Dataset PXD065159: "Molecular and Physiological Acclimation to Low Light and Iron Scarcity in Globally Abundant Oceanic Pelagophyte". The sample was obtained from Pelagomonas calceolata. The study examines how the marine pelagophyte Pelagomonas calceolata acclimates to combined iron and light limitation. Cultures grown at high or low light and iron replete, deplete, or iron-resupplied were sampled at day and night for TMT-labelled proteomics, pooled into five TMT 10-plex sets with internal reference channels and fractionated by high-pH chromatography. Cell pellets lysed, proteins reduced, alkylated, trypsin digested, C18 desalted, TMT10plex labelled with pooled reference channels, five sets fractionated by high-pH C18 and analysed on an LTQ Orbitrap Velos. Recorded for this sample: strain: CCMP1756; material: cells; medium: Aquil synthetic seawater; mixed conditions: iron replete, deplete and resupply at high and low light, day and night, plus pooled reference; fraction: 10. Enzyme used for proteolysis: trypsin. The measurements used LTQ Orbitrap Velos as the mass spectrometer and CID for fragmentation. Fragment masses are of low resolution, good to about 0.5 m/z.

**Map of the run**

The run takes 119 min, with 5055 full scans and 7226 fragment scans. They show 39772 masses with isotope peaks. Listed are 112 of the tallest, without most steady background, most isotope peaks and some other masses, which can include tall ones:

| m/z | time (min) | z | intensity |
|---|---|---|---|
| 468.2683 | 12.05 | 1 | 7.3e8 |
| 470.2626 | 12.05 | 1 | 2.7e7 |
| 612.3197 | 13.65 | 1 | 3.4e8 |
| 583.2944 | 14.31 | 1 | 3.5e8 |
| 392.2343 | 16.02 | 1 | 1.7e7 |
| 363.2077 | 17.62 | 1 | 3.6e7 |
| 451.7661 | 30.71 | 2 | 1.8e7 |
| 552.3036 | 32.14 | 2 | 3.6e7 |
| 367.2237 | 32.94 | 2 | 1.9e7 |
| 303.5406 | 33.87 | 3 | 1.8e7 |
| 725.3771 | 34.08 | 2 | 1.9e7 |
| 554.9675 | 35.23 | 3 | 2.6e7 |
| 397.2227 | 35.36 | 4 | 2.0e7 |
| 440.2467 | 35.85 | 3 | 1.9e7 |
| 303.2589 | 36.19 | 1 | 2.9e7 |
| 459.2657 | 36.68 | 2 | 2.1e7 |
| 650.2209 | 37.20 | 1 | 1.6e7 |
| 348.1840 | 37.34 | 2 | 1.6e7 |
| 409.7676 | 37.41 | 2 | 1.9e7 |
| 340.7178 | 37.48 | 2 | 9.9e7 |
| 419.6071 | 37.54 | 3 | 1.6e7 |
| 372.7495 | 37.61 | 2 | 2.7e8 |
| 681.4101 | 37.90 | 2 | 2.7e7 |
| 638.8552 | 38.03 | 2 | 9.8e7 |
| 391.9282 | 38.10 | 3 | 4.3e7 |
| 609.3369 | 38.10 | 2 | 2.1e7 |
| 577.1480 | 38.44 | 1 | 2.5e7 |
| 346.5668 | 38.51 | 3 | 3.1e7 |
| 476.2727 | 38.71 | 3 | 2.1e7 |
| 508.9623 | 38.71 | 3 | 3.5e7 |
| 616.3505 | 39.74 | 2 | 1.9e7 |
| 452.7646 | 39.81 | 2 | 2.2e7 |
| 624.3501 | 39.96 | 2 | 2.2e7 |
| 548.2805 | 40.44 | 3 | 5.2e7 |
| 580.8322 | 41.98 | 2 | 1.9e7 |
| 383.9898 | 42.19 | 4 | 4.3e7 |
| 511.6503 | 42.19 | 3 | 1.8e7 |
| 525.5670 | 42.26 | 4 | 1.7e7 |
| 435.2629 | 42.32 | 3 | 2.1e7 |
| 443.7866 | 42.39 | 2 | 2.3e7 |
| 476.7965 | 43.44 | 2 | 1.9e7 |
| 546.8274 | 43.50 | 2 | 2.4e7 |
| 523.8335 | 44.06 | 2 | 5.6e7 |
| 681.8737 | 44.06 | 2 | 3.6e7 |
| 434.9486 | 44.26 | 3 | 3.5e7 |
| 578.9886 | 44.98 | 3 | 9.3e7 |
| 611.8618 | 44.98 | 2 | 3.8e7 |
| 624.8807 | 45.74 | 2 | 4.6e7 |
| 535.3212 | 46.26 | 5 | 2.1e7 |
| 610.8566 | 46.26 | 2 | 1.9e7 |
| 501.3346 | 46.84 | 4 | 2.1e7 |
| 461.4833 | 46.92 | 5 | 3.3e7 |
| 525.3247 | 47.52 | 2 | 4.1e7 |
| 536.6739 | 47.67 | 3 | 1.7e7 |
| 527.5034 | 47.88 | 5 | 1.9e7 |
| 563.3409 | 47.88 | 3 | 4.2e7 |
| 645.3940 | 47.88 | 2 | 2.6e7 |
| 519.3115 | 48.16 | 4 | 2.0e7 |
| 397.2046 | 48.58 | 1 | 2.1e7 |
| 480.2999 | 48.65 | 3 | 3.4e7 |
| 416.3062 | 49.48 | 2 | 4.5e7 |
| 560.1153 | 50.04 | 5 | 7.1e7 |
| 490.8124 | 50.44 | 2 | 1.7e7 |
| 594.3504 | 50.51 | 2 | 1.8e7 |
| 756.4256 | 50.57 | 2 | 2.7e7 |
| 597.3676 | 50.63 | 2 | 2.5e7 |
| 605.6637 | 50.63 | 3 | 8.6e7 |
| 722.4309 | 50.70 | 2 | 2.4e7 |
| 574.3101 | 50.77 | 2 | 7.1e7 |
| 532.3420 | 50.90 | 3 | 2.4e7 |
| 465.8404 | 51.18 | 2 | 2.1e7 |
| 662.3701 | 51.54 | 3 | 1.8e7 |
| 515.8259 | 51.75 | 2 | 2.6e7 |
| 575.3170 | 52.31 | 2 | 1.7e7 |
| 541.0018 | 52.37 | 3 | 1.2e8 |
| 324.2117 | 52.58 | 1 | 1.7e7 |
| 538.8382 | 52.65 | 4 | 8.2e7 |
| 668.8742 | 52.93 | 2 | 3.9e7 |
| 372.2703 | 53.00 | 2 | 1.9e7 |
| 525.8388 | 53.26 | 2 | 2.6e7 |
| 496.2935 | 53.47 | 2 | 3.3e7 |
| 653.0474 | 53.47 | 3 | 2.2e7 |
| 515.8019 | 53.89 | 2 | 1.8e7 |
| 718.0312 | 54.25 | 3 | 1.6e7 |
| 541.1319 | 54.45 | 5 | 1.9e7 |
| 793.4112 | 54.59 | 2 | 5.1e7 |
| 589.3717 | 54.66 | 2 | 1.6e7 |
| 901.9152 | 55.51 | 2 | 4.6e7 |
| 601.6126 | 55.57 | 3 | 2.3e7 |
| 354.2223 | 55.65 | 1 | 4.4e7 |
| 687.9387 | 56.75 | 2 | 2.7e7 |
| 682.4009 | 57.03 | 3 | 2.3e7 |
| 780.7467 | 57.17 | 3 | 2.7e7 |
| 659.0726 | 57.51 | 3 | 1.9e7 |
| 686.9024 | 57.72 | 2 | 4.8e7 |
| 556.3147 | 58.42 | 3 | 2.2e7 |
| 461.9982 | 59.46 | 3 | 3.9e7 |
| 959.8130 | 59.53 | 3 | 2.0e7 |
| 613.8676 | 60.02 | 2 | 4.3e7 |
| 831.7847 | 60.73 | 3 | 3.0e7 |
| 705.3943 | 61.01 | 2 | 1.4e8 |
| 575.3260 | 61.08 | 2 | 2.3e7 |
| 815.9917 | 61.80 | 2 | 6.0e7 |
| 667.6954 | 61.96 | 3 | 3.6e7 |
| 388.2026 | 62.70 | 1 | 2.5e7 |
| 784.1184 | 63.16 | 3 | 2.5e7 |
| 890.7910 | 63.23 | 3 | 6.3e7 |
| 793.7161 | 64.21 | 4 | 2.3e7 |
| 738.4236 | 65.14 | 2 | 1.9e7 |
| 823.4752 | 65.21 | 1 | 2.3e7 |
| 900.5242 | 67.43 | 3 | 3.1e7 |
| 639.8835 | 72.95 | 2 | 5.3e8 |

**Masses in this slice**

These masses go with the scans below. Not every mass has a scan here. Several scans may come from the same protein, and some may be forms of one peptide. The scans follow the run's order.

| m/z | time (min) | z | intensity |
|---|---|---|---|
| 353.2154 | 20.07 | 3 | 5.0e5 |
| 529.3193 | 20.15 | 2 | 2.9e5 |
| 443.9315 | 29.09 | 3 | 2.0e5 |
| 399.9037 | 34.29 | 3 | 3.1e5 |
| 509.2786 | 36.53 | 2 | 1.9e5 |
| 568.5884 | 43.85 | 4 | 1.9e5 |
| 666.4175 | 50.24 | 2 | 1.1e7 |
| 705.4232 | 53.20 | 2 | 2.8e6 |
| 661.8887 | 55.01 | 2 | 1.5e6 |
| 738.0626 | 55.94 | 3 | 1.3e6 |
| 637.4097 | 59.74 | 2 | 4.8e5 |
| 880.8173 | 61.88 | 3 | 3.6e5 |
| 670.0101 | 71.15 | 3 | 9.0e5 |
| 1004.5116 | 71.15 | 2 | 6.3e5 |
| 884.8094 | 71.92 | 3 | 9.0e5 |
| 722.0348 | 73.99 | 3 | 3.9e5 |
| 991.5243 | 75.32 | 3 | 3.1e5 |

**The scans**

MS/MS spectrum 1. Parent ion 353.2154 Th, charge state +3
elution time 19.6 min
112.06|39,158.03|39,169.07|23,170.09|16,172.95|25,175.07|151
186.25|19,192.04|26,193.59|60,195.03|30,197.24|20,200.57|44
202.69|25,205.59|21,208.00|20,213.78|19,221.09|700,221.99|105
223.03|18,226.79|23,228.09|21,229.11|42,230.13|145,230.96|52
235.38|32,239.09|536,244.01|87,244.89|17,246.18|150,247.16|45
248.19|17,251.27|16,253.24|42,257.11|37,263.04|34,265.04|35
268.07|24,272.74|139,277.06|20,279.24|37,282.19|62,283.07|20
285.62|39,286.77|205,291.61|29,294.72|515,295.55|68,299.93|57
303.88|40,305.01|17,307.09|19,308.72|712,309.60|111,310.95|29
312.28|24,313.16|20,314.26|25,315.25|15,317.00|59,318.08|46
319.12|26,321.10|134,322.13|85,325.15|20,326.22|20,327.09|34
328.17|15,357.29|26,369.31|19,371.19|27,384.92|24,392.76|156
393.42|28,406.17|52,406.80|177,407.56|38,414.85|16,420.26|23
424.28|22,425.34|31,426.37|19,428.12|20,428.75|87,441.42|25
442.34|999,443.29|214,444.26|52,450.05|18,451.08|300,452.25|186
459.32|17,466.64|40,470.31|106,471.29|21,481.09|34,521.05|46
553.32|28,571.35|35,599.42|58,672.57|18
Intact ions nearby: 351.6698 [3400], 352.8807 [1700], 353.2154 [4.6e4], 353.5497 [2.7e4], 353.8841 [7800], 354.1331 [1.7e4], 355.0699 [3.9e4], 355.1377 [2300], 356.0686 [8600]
Assignments:
442.34  y4 or b6^2
308.72  b3^2
406.80  b5^2
175.07  y1
246.18  y2
470.31  b2-NH3
571.35  y5
471.29  b2-NH3+i
Call: (tmt)-RTEPVAR
Match confidence: good, 95%
Runners-up: -

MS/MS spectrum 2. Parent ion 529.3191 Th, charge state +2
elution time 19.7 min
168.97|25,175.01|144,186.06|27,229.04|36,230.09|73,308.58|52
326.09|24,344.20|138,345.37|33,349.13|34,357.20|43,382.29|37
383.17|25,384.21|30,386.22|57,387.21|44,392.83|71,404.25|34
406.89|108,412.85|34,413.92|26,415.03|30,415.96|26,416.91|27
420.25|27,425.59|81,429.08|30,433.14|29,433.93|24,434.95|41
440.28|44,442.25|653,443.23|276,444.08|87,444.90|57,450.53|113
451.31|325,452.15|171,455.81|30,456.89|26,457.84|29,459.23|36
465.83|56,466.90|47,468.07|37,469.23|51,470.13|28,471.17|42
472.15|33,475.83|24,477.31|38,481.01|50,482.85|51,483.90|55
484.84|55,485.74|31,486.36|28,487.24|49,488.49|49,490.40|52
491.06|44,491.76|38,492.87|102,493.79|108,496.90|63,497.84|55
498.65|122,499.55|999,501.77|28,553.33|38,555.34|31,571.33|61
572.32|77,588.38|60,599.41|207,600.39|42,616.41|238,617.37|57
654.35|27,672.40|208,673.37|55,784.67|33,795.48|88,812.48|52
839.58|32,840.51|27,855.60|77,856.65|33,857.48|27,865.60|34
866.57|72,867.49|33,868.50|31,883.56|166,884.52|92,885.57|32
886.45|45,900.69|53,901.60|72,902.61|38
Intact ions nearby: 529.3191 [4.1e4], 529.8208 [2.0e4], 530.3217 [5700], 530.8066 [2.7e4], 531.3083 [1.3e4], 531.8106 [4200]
Same neutral mass as scan 1, at another charge and at about the same time. Shared peaks include scan 1's b5^2, y1 and y5.
Assignments:
442.25  y4
616.41  b3
672.40  y6
599.41  b3-NH3
883.56  b6
175.01  y1
406.89  b5^2
884.52  b6+i
795.48  b5-NH3
571.33  y5
588.38  a3
386.22  b1
617.37  b3+i
673.37  y6+i
812.48  b5
600.39  b3-NH3+i
553.33  y5-H2O
865.60  b6-H2O
654.35  y6-H2O
Call: (tmt)-RTEPVAR
Match confidence: fair, 80%
Runners-up: -

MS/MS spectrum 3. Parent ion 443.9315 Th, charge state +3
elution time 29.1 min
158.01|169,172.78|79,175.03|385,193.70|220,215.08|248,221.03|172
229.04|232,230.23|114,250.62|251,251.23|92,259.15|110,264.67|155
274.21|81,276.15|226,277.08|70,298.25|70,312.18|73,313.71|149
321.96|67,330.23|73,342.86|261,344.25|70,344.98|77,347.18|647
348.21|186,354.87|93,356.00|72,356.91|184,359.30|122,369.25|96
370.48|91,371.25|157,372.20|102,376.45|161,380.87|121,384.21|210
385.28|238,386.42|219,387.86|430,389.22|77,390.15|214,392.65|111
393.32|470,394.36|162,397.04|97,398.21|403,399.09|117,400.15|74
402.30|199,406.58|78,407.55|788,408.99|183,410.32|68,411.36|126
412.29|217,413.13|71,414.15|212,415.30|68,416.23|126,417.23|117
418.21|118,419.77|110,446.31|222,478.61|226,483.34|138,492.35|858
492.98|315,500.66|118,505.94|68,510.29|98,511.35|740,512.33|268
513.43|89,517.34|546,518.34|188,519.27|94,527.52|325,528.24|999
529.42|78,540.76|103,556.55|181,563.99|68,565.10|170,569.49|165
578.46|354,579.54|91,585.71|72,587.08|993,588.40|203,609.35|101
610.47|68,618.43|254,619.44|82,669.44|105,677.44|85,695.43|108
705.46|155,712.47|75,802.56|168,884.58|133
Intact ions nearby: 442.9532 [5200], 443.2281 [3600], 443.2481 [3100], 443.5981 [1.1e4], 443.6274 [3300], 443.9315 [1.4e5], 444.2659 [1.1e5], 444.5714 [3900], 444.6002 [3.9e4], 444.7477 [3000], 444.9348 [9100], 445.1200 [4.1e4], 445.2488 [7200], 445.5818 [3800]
Assignments:
528.24  b3 or b9^2
492.35  b8^2
407.55  b6^2
347.18  y3
517.34  y5
398.21  b6-H2O^2
175.03  y1
578.46  b10^2
618.43  y6
276.15  y2
446.31  y4
193.70  b1^2
518.34  y5+i
356.91  b5^2
802.56  y8
705.46  y7
264.67  b3^2
884.58  b7
259.15  y5^2 or y2-NH3
510.29  b3-H2O
619.44  y6+i
712.47  b5
330.23  y3-NH3
344.25  y7-H2O^2
Call: (tmt)-RAAPSTAVATR
Match confidence: firm, 99%
Runners-up: -

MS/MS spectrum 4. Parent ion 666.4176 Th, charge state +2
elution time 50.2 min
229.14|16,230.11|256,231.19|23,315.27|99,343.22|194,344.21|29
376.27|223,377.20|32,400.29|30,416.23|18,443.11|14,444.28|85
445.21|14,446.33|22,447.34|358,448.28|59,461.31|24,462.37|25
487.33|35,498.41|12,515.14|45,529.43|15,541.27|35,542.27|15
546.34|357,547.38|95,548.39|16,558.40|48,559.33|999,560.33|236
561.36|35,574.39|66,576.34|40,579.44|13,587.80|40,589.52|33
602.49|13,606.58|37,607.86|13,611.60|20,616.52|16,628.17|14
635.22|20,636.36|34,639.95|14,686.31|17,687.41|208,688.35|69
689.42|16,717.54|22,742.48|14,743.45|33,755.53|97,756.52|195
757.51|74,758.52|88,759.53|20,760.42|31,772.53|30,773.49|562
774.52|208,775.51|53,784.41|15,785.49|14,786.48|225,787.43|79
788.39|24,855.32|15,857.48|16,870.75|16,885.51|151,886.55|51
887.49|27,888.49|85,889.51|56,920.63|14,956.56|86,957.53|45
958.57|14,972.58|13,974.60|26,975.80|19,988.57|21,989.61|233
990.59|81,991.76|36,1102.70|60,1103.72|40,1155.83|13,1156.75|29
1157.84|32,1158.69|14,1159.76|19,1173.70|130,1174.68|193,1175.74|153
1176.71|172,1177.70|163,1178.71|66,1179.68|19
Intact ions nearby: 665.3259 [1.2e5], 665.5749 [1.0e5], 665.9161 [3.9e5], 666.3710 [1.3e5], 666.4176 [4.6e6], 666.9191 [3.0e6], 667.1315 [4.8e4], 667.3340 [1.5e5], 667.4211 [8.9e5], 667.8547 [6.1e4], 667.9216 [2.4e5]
Assignments:
559.33  b3
773.49  y5
447.34  y2
546.34  y3
560.33  b3+i
989.61  y7
786.48  b5
376.27  y1
687.41  b4
774.52  y5+i
756.52  y5-NH3
343.22  b1
885.51  b6
315.27  a1
755.53  y5-H2O
547.38  y3+i
956.56  b7
888.49  y6
444.28  b2
990.59  y7+i
787.43  b5+i
757.51  y5-NH3+i
688.35  b4+i
448.28  y2+i
889.51  y6+i
886.55  b6+i
957.53  b7+i
541.27  b3-H2O
377.20  y1+i
542.27  b3-H2O+i
445.21  b2+i
Call: (tmt)-LTDQVVAK(tmt)
Match confidence: firm, 99%
Runners-up: -

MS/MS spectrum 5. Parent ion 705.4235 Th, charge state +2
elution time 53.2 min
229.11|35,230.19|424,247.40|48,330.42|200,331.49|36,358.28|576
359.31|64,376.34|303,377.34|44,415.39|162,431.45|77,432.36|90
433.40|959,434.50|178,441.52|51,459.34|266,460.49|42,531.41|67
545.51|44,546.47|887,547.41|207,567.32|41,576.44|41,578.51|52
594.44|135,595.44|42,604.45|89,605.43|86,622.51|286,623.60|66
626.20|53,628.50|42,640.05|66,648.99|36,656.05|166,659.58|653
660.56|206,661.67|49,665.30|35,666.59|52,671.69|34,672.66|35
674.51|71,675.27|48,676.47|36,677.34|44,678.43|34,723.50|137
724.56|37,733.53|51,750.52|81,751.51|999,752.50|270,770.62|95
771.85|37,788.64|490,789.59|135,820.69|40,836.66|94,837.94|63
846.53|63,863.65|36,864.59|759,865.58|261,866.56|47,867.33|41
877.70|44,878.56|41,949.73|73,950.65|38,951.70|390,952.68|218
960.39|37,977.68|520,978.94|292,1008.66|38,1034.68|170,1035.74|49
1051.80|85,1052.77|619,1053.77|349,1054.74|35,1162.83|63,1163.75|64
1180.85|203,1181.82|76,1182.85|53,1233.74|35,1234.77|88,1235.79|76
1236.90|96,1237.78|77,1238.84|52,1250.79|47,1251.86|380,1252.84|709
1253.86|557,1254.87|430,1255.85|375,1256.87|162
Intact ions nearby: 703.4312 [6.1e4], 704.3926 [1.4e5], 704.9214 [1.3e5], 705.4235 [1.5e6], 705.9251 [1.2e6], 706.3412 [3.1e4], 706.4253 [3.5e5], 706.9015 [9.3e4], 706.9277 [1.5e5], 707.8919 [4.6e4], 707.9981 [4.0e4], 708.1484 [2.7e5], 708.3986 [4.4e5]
Assignments:
751.51  b4
433.40  y2
546.47  y3
864.59  b5
659.58  y4
1052.77  y7
358.28  b1
977.68  b6
788.64  y5
951.70  y6
1053.77  y7+i
376.34  y1
622.51  b3
752.50  b4+i
459.34  b2
865.58  b5+i
952.68  y6+i
547.41  y3+i
660.56  y4+i
330.42  a1 or y4^2
434.50  y2+i
1034.68  b7
415.39  y2-H2O
723.50  a4
594.44  a3
789.59  y5+i
770.62  y5-H2O
604.45  b3-H2O
431.45  a2
623.60  b3+i
846.53  b5-H2O
441.52  b2-H2O
733.53  b4-H2O
377.34  y1+i
460.49  b2+i
Call: (tmt)-QTYEIIGK(tmt)
Match confidence: firm, 99%
Runners-up: -

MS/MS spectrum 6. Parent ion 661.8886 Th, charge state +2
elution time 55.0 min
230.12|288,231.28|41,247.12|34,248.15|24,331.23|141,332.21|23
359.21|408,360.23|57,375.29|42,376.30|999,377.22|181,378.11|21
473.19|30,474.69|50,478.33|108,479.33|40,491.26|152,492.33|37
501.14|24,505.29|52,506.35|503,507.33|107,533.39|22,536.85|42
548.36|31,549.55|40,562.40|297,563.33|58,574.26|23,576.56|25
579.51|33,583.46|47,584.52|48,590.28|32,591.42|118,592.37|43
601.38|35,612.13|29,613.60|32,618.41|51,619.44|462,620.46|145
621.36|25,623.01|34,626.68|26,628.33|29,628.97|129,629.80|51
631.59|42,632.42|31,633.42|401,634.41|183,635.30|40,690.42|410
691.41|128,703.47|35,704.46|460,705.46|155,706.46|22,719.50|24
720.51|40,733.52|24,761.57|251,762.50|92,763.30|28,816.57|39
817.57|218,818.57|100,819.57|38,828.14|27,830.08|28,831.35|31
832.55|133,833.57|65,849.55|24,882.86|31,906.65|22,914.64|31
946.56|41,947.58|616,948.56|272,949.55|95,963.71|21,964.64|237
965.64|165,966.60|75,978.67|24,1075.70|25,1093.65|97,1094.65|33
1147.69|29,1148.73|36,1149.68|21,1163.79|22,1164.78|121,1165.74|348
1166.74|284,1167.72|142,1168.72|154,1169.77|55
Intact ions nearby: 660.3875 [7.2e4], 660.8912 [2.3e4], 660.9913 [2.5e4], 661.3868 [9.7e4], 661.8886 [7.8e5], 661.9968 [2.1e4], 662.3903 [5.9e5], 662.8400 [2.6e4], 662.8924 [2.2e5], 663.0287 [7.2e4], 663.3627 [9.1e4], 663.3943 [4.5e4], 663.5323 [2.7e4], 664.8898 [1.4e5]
Assignments:
376.30  y1
947.58  b7
506.35  b2
619.44  b3
704.46  y5
690.42  b4
359.21  b1
633.42  y4
562.40  y3
948.56  b7+i
761.57  b5
964.64  y7
817.57  y6
634.41  y4+i
377.22  y1+i
965.64  y7+i
705.46  y5+i
491.26  y2
620.46  b3+i
331.23  a1
832.55  b6
691.41  b4+i
591.42  a3
478.33  a2
507.33  b2+i
818.57  y6+i
762.50  b5+i
833.57  b6+i
563.33  y3+i
360.23  b1+i
946.56  y7-H2O
492.33  y2+i
601.38  b3-H2O
733.52  a5
Call: (tmt)-EFLAAADK(tmt)
Match confidence: firm, 99%
Runners-up: -

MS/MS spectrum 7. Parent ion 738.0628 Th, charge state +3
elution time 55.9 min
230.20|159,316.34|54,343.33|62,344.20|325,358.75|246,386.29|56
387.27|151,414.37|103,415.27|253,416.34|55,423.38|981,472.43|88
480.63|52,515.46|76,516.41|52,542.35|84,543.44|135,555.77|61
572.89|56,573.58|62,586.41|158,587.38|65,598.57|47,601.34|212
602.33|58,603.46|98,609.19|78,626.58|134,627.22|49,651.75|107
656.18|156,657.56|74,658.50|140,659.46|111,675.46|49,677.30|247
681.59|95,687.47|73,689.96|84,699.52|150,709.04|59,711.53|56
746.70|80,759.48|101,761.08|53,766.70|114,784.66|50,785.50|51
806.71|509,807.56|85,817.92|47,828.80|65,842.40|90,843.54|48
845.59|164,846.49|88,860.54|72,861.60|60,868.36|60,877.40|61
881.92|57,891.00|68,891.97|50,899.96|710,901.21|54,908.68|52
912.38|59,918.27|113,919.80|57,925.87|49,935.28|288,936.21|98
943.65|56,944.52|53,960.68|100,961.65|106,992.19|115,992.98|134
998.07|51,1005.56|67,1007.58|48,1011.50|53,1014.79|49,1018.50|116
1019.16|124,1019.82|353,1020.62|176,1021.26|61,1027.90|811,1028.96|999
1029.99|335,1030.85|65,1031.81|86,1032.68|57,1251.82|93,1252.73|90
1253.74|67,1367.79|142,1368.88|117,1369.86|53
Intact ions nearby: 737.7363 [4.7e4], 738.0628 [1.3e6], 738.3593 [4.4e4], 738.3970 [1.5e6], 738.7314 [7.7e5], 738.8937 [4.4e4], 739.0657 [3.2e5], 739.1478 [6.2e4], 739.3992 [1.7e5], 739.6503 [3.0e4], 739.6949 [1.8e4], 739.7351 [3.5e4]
Assignments:
423.38  y5^2
899.96  y14^2
806.71  y13^2
1019.82  b15^2
344.20  b1
935.28  y15^2
415.27  b2
677.30  y10^2
358.75  y4^2
601.34  b3
845.59  y5
586.41  y3-NH3
387.27  a2
699.52  y4-NH3
1367.79  b11
658.50  b4
626.58  y9^2
1368.88  b11+i
1018.50  b8
961.65  b7
759.48  b5
960.68  y6
603.46  y3
1251.82  y9
842.40  b6-H2O
846.49  y5+i
860.54  b6
587.38  y3-NH3+i
602.33  b3+i
416.34  b2+i
316.34  a1
Call: (tmt)-NAWGTTTGYADELAK(tmt)R
Match confidence: firm, 99%
Runners-up: -

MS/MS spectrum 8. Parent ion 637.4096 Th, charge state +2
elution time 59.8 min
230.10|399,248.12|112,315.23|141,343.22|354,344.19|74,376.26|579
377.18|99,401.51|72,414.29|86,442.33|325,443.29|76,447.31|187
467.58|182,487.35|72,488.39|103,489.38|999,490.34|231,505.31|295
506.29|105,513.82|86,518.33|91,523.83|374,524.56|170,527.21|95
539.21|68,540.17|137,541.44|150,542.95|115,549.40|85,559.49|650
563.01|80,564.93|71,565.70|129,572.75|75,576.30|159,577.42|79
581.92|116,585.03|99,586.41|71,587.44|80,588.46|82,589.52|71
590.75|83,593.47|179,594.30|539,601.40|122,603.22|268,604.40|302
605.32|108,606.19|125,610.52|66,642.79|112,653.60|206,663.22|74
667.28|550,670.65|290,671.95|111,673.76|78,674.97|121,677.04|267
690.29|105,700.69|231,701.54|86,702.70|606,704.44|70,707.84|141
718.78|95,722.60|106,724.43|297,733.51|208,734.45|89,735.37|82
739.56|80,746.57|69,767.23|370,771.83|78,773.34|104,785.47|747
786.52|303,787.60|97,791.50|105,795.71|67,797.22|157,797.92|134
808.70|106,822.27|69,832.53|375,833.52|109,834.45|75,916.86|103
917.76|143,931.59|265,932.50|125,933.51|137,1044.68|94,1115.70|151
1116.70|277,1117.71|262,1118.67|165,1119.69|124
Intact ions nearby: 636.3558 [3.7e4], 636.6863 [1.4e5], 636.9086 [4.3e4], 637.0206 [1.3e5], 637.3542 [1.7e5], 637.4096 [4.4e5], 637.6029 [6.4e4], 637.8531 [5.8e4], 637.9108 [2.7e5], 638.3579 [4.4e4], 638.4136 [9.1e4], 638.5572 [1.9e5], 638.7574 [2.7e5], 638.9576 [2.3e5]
Assignments:
489.38  y2
785.47  b5
376.26  y1
832.53  y5
343.22  b1
442.33  b2
786.52  b5+i
604.40  y3
931.59  y6
490.34  y2+i
733.51  y4
541.44  b3
315.23  a1
932.50  y6+i
833.52  y5+i
605.32  y3+i
377.18  y1+i
734.45  y4+i
414.29  a2
443.29  b2+i
586.41  y3-H2O
Call: (tmt)-LVVEDLK(tmt)
Match confidence: firm, 99%
Runners-up: -

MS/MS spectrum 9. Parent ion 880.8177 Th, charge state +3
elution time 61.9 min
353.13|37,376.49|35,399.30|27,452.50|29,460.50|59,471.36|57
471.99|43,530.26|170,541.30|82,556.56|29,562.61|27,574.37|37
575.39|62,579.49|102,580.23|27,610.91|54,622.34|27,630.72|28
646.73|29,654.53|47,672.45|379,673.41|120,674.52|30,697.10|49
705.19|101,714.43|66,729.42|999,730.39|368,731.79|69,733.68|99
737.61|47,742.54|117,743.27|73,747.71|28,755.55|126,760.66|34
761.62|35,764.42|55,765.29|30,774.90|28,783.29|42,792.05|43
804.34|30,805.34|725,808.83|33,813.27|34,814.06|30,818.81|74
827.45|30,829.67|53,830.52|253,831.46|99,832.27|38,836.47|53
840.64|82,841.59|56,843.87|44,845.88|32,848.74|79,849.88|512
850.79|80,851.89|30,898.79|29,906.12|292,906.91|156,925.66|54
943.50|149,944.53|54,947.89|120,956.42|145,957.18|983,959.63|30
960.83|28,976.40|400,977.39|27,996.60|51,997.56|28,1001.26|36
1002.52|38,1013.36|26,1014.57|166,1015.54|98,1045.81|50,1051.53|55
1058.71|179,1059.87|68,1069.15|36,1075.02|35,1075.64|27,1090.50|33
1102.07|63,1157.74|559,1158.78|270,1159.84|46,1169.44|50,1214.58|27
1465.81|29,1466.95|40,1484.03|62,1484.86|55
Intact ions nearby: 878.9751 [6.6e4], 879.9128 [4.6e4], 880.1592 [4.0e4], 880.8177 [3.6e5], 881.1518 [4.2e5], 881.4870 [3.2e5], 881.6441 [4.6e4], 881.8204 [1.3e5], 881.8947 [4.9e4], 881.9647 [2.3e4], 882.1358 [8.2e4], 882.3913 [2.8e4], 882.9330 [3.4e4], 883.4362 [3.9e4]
Assignments:
729.42  y7
805.34  b15-H2O^2
1157.74  b10
849.88  b16^2
976.40  b19-H2O^2
672.45  y6
730.39  y7+i
906.12  b17^2
1158.78  b10+i
830.52  y8
1058.71  b9
1014.57  y10
943.50  y9
956.42  b18^2
755.55  b14-H2O^2
673.41  y6+i
947.89  b18-H2O^2
742.54  y15^2
579.49  b10^2
705.19  b13-H2O^2
733.68  y15-H2O^2
831.46  y8+i
1015.54  y10+i
840.64  b16-H2O^2
1059.87  b9+i
575.39  y5
944.53  y9+i
996.60  y10-H2O
792.05  y16^2
959.63  b8
556.56  b3
Call: (tmt)-VQVTTGSGVVPTATVALTGPDGVER
Match confidence: firm, 99%
Runners-up: -

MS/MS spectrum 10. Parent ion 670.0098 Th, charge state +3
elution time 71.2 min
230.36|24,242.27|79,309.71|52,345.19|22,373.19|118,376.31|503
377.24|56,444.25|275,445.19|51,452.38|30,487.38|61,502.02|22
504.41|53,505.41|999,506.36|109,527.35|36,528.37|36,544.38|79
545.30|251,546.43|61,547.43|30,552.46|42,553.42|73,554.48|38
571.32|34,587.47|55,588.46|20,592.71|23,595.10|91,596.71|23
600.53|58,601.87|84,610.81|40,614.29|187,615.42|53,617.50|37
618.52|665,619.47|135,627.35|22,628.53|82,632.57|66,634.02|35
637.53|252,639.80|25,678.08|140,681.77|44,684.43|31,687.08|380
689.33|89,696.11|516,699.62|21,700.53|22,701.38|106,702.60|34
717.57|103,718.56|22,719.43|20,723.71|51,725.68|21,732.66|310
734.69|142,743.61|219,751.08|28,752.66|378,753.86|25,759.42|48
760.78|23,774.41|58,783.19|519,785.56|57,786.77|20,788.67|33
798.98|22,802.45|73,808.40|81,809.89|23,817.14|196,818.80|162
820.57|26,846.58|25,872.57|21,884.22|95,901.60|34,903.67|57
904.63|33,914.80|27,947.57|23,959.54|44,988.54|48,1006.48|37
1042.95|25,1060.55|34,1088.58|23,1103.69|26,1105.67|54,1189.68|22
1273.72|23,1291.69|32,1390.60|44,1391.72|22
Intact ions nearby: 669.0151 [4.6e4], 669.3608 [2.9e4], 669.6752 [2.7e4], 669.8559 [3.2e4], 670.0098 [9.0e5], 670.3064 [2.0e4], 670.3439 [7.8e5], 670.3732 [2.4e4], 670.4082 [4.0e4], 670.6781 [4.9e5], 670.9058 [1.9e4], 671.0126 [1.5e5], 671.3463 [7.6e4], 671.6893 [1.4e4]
Assignments:
505.41  y2
618.52  y3
783.19  y13^2
696.11  b14^2
376.31  y1
687.08  b14-H2O^2
752.66  b15^2
732.66  y12^2
444.25  b4
637.53  b13-H2O^2
545.30  b5
743.61  b15-H2O^2
817.14  b16^2
614.29  b6-H2O
818.80  y14^2
619.47  y3+i
373.19  b3
506.36  y2+i
701.38  b7-H2O
717.57  y4
884.22  y15^2
595.10  y9^2
689.33  y11^2
601.87  b12-H2O^2
242.27  b2
487.38  y2-H2O
546.43  b5+i
903.67  y6
377.24  y1+i
1105.67  b11
615.42  b6-H2O+i
445.19  b4+i
1390.60  b14
610.81  b12^2
1006.48  b10
904.63  y6+i
788.67  y5
1291.69  b13
1391.72  b14+i
345.19  a3
718.56  y4+i
700.53  y4-NH3
Call: (ac)-AQMATSSTDAVDAVLEK(tmt)
Match confidence: firm, 99%
Runners-up: -

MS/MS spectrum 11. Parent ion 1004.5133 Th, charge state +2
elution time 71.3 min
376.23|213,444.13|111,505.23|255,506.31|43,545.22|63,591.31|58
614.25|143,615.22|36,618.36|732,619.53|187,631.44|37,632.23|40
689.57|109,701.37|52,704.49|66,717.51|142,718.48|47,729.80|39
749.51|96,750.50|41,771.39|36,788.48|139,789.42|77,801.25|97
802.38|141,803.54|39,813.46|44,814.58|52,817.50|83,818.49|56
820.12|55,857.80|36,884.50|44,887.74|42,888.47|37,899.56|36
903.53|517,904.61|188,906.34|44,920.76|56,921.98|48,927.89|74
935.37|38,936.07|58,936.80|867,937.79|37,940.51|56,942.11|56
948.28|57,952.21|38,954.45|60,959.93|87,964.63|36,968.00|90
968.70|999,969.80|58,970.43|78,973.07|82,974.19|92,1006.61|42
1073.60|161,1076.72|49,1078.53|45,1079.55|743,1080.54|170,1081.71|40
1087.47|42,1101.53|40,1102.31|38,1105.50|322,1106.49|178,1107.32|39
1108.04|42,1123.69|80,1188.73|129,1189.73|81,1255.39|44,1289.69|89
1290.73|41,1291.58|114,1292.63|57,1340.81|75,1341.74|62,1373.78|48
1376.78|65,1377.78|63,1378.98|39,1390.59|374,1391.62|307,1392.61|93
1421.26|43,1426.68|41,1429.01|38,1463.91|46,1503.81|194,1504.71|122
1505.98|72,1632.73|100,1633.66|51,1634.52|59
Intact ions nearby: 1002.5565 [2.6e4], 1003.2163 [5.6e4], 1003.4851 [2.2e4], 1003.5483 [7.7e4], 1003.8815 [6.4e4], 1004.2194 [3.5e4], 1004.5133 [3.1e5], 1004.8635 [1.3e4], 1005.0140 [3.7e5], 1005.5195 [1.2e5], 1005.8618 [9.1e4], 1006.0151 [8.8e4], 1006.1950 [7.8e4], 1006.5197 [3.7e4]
The same neutral mass as scan 10, in a different charge state and at about the same time. Shared peaks include that scan's b13, b14, y1, y2, y3, y4, y5 and y6.
Assignments:
618.36  y3
903.53  y6
1390.59  b14
1105.50  b11
1391.62  b14+i
505.23  y2
376.23  y1
1503.81  b15
904.61  y6+i
619.53  y3+i
1106.49  b11+i
1073.60  y8
614.25  b6-H2O
717.51  y4
802.38  b8-H2O
788.48  y5
1188.73  y9
1504.71  b15+i
1291.58  b13
444.13  b4
1632.73  b16
1289.69  y10
1189.73  y9+i
789.42  y5+i
1376.78  y11
1377.78  y11+i
545.22  b5
1292.63  b13+i
701.37  b7-H2O
1633.66  b16+i
718.48  y4+i
506.31  y2+i
1087.47  b11-H2O
1290.73  y10+i
632.23  b6
803.54  b8-H2O+i
935.37  b9
771.39  y5-NH3
Call: (ac)-AQMATSSTDAVDAVLEK(tmt)
Match confidence: good, 90%
Runners-up: -

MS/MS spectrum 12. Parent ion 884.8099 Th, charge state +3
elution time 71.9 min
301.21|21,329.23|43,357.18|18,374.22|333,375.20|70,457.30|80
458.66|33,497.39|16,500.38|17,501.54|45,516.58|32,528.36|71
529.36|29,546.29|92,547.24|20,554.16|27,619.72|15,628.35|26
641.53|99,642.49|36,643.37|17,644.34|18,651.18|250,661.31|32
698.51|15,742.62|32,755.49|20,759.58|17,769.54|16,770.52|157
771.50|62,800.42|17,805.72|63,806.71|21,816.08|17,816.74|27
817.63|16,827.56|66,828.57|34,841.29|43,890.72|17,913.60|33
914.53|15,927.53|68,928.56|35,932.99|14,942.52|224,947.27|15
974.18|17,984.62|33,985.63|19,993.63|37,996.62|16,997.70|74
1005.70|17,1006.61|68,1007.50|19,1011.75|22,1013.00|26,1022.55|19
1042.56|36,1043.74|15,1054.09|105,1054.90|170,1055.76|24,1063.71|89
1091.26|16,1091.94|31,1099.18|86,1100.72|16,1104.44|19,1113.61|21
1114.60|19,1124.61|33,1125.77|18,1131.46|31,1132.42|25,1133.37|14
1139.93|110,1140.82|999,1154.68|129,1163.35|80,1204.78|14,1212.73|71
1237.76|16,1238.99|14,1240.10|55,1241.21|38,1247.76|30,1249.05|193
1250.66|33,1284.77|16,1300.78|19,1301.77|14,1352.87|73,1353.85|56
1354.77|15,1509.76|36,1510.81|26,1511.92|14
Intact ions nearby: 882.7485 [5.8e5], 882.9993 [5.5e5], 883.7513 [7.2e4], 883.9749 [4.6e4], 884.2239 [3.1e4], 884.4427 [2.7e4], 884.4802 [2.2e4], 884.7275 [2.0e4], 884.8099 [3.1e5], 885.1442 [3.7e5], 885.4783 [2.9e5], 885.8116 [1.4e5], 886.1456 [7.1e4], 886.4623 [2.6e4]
Assignments:
374.22  y4
651.18  y13^2
770.52  b5
1139.93  b20^2
1054.09  b18^2 or y21-H2O^2
641.53  b4
546.29  y6
457.30  b2
1352.87  b11
528.36  b3
375.20  y4+i
1006.61  y20^2
827.56  b6
771.50  b5+i
1353.85  b11+i
329.23  b1
993.63  b8-H2O
642.49  b4+i
828.57  b6+i
984.62  y10-NH3
1124.61  b9
661.31  y7
1011.75  b8
1113.61  y11-NH3
301.21  a1
547.24  y6+i
985.63  y10-NH3+i
1114.60  y11-NH3+i
1125.77  b9+i
Call: (tmt)-VQALEGPSLIDAVEALRDGDAGAR
Match confidence: firm, 99%
Runners-up: -

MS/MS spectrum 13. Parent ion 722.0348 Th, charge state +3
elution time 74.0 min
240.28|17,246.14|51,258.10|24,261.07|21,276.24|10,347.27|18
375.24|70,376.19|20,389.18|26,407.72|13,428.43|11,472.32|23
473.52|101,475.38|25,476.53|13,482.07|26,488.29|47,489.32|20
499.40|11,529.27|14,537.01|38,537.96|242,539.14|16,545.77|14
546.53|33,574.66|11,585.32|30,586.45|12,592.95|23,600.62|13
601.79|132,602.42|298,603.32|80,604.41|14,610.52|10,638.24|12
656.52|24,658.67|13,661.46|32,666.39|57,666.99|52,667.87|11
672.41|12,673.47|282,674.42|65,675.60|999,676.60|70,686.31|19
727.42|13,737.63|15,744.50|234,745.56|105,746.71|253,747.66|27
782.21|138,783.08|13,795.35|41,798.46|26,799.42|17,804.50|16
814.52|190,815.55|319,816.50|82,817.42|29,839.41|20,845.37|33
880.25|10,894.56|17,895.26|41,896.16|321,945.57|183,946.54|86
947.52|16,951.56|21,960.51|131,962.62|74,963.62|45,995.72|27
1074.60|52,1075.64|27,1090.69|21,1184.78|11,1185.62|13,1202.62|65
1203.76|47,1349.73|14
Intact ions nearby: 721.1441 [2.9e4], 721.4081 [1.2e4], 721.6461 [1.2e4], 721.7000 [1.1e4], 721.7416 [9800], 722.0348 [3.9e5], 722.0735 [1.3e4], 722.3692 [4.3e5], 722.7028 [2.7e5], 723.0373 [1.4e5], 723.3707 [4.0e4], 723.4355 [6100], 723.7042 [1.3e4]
Assignments:
675.60  b9^2
815.55  y8
602.42  y5
673.47  y6
746.71  b11^2
537.96  b7^2
744.50  y7
814.52  b5
945.57  b6
782.21  b12^2
745.56  y7+i
473.52  b6^2 or y9-NH3^2
946.54  b6+i
816.50  y8+i
603.32  y5+i
962.62  y9
375.24  y3
674.42  y6+i
1202.62  b8
666.39  b9-H2O^2
1074.60  b7
246.14  y2
488.29  y4
1203.76  b8+i
963.62  y9+i
585.32  y5-NH3
995.72  b16^2
1075.64  b7+i
798.46  y8-NH3
482.07  y9^2
472.32  b2
592.95  b8-H2O^2
1090.69  y10
376.19  y3+i
489.32  y4+i
799.42  y8-NH3+i
1349.73  b9
Call: (tmt)-ELNDLMEQFAAANLEAR
Match confidence: firm, 99%
Runners-up: -

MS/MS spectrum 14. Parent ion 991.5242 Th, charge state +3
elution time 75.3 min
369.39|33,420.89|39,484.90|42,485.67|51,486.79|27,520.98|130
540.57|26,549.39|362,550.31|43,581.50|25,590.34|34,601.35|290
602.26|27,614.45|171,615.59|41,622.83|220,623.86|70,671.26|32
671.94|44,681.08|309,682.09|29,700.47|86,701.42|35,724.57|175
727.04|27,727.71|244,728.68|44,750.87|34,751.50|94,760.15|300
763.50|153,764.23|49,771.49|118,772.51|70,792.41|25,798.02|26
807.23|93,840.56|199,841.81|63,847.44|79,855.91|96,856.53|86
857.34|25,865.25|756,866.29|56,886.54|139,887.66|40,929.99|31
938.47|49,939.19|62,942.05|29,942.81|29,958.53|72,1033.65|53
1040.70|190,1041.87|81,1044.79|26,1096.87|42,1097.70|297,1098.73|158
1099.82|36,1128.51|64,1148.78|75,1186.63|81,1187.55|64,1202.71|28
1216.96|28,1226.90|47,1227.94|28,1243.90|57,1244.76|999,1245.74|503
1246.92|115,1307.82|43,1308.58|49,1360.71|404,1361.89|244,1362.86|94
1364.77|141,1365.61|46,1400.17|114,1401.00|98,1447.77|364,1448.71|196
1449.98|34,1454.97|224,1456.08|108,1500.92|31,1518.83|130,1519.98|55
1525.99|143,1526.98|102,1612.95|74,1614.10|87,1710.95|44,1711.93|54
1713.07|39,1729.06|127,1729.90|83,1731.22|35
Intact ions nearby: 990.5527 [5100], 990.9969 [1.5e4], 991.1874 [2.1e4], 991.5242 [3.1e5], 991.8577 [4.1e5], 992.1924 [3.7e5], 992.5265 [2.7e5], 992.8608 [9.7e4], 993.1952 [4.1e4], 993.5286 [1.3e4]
Assignments:
1244.76  b10
865.25  y16^2
1245.74  b10+i
1360.71  y12
1447.77  y13
549.39  b9^2
681.08  y12^2
760.15  y14^2
1097.70  b9
601.35  y5
1361.89  y12+i
1454.97  b12
840.56  b6
1448.71  y13+i
1040.70  b8
724.57  y13^2
614.45  b4
1098.73  b9+i
763.50  b13^2
1525.99  b13
886.54  y8
520.98  b8^2
1518.83  y14
1729.06  y16
771.49  y7
1400.17  b25^2
1456.08  b12+i
1526.98  b13+i
855.91  b15^2 or y16-H2O^2
807.23  b14^2
1614.10  b14+i
700.47  y6
1729.90  y16+i
1186.63  b21^2
1041.87  b8+i
1148.78  y10
1612.95  b14
772.51  y7+i
1243.90  b22^2
1519.98  y14+i
1711.93  y16-NH3
1033.65  y9
938.47  y17^2
1710.95  y16-H2O
1307.82  b23^2
615.59  b4+i
887.66  y8+i
1713.07  y16-NH3+i
701.42  y6+i
602.26  y5+i
798.02  b14-H2O^2
Call: (tmt)-LGVDIIEAGFPIASPDDFDAVNQIAR
Match confidence: firm, 99%
Runners-up: -

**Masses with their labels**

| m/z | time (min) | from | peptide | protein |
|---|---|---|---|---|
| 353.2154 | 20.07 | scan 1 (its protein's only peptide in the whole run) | (tmt)-RTEPVAR | Uncharacterized protein (A0A7S3ZZJ0) (rests on one peptide) |
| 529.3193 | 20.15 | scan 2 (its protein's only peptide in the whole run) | (tmt)-RTEPVAR (uncertain) | Uncharacterized protein (A0A7S3ZZJ0), if the peptide is right (rests on one peptide) |
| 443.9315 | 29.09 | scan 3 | (tmt)-RAAPSTAVATR | Uncharacterized protein (A0A8J2T1E0) |
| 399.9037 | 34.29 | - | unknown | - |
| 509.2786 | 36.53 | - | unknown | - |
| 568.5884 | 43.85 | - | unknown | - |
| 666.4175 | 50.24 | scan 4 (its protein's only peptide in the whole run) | (tmt)-LTDQVVAK(tmt) | Uncharacterized protein (A0A8J2SQ53) (rests on one peptide) |
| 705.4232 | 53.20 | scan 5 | (tmt)-QTYEIIGK(tmt) | Uncharacterized protein (A0A8J2WTM2) |
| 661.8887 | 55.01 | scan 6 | (tmt)-EFLAAADK(tmt) | Uncharacterized protein (A0A8J2T1E0) |
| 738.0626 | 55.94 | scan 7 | (tmt)-NAWGTTTGYADELAK(tmt)R | Uncharacterized protein (A0A8J2WTM2) |
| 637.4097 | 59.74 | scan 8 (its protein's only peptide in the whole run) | (tmt)-LVVEDLK(tmt) | JmjC domain-containing protein (A0A8J2SEY4) (rests on one peptide) |
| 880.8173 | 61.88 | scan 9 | (tmt)-VQVTTGSGVVPTATVALTGPDGVER | 2-isopropylmalate synthase (A0A8J2SZ46) |
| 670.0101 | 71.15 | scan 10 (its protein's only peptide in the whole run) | (ac)-AQMATSSTDAVDAVLEK(tmt) | Serine/threonine-protein phosphatase (A0A7S3ZYS2) (rests on one peptide) |
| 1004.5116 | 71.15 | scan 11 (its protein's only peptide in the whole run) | (ac)-AQMATSSTDAVDAVLEK(tmt) | Serine/threonine-protein phosphatase (A0A7S3ZYS2) (rests on one peptide) |
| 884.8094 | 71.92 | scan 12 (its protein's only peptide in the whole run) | (tmt)-VQALEGPSLIDAVEALRDGDAGAR | Trifunctional purine biosynthetic protein adenosine-3 (A0A8J2T178) (rests on one peptide) |
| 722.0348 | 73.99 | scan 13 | (tmt)-ELNDLMEQFAAANLEAR | Uncharacterized protein (A0A7S4A556) |
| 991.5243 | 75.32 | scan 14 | (tmt)-LGVDIIEAGFPIASPDDFDAVNQIAR | 2-isopropylmalate synthase (A0A8J2SZ46) |

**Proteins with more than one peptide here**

- Scans 3 and 6: 2 peptides of Uncharacterized protein (PECAL_5P22480, A0A8J2T1E0). These scans cover residues 57-67 and 195-202 of its 431 residues.
- Scans 5 and 7: 2 peptides of Uncharacterized protein (PECAL_1P13390, A0A8J2WTM2). These scans cover residues 140-155 and 323-330 of its 332 residues.
- Scans 9 and 14: 2 peptides of 2-isopropylmalate synthase (PECAL_6P04020, A0A8J2SZ46). These scans cover residues 83-108 and 468-492 of its 603 residues.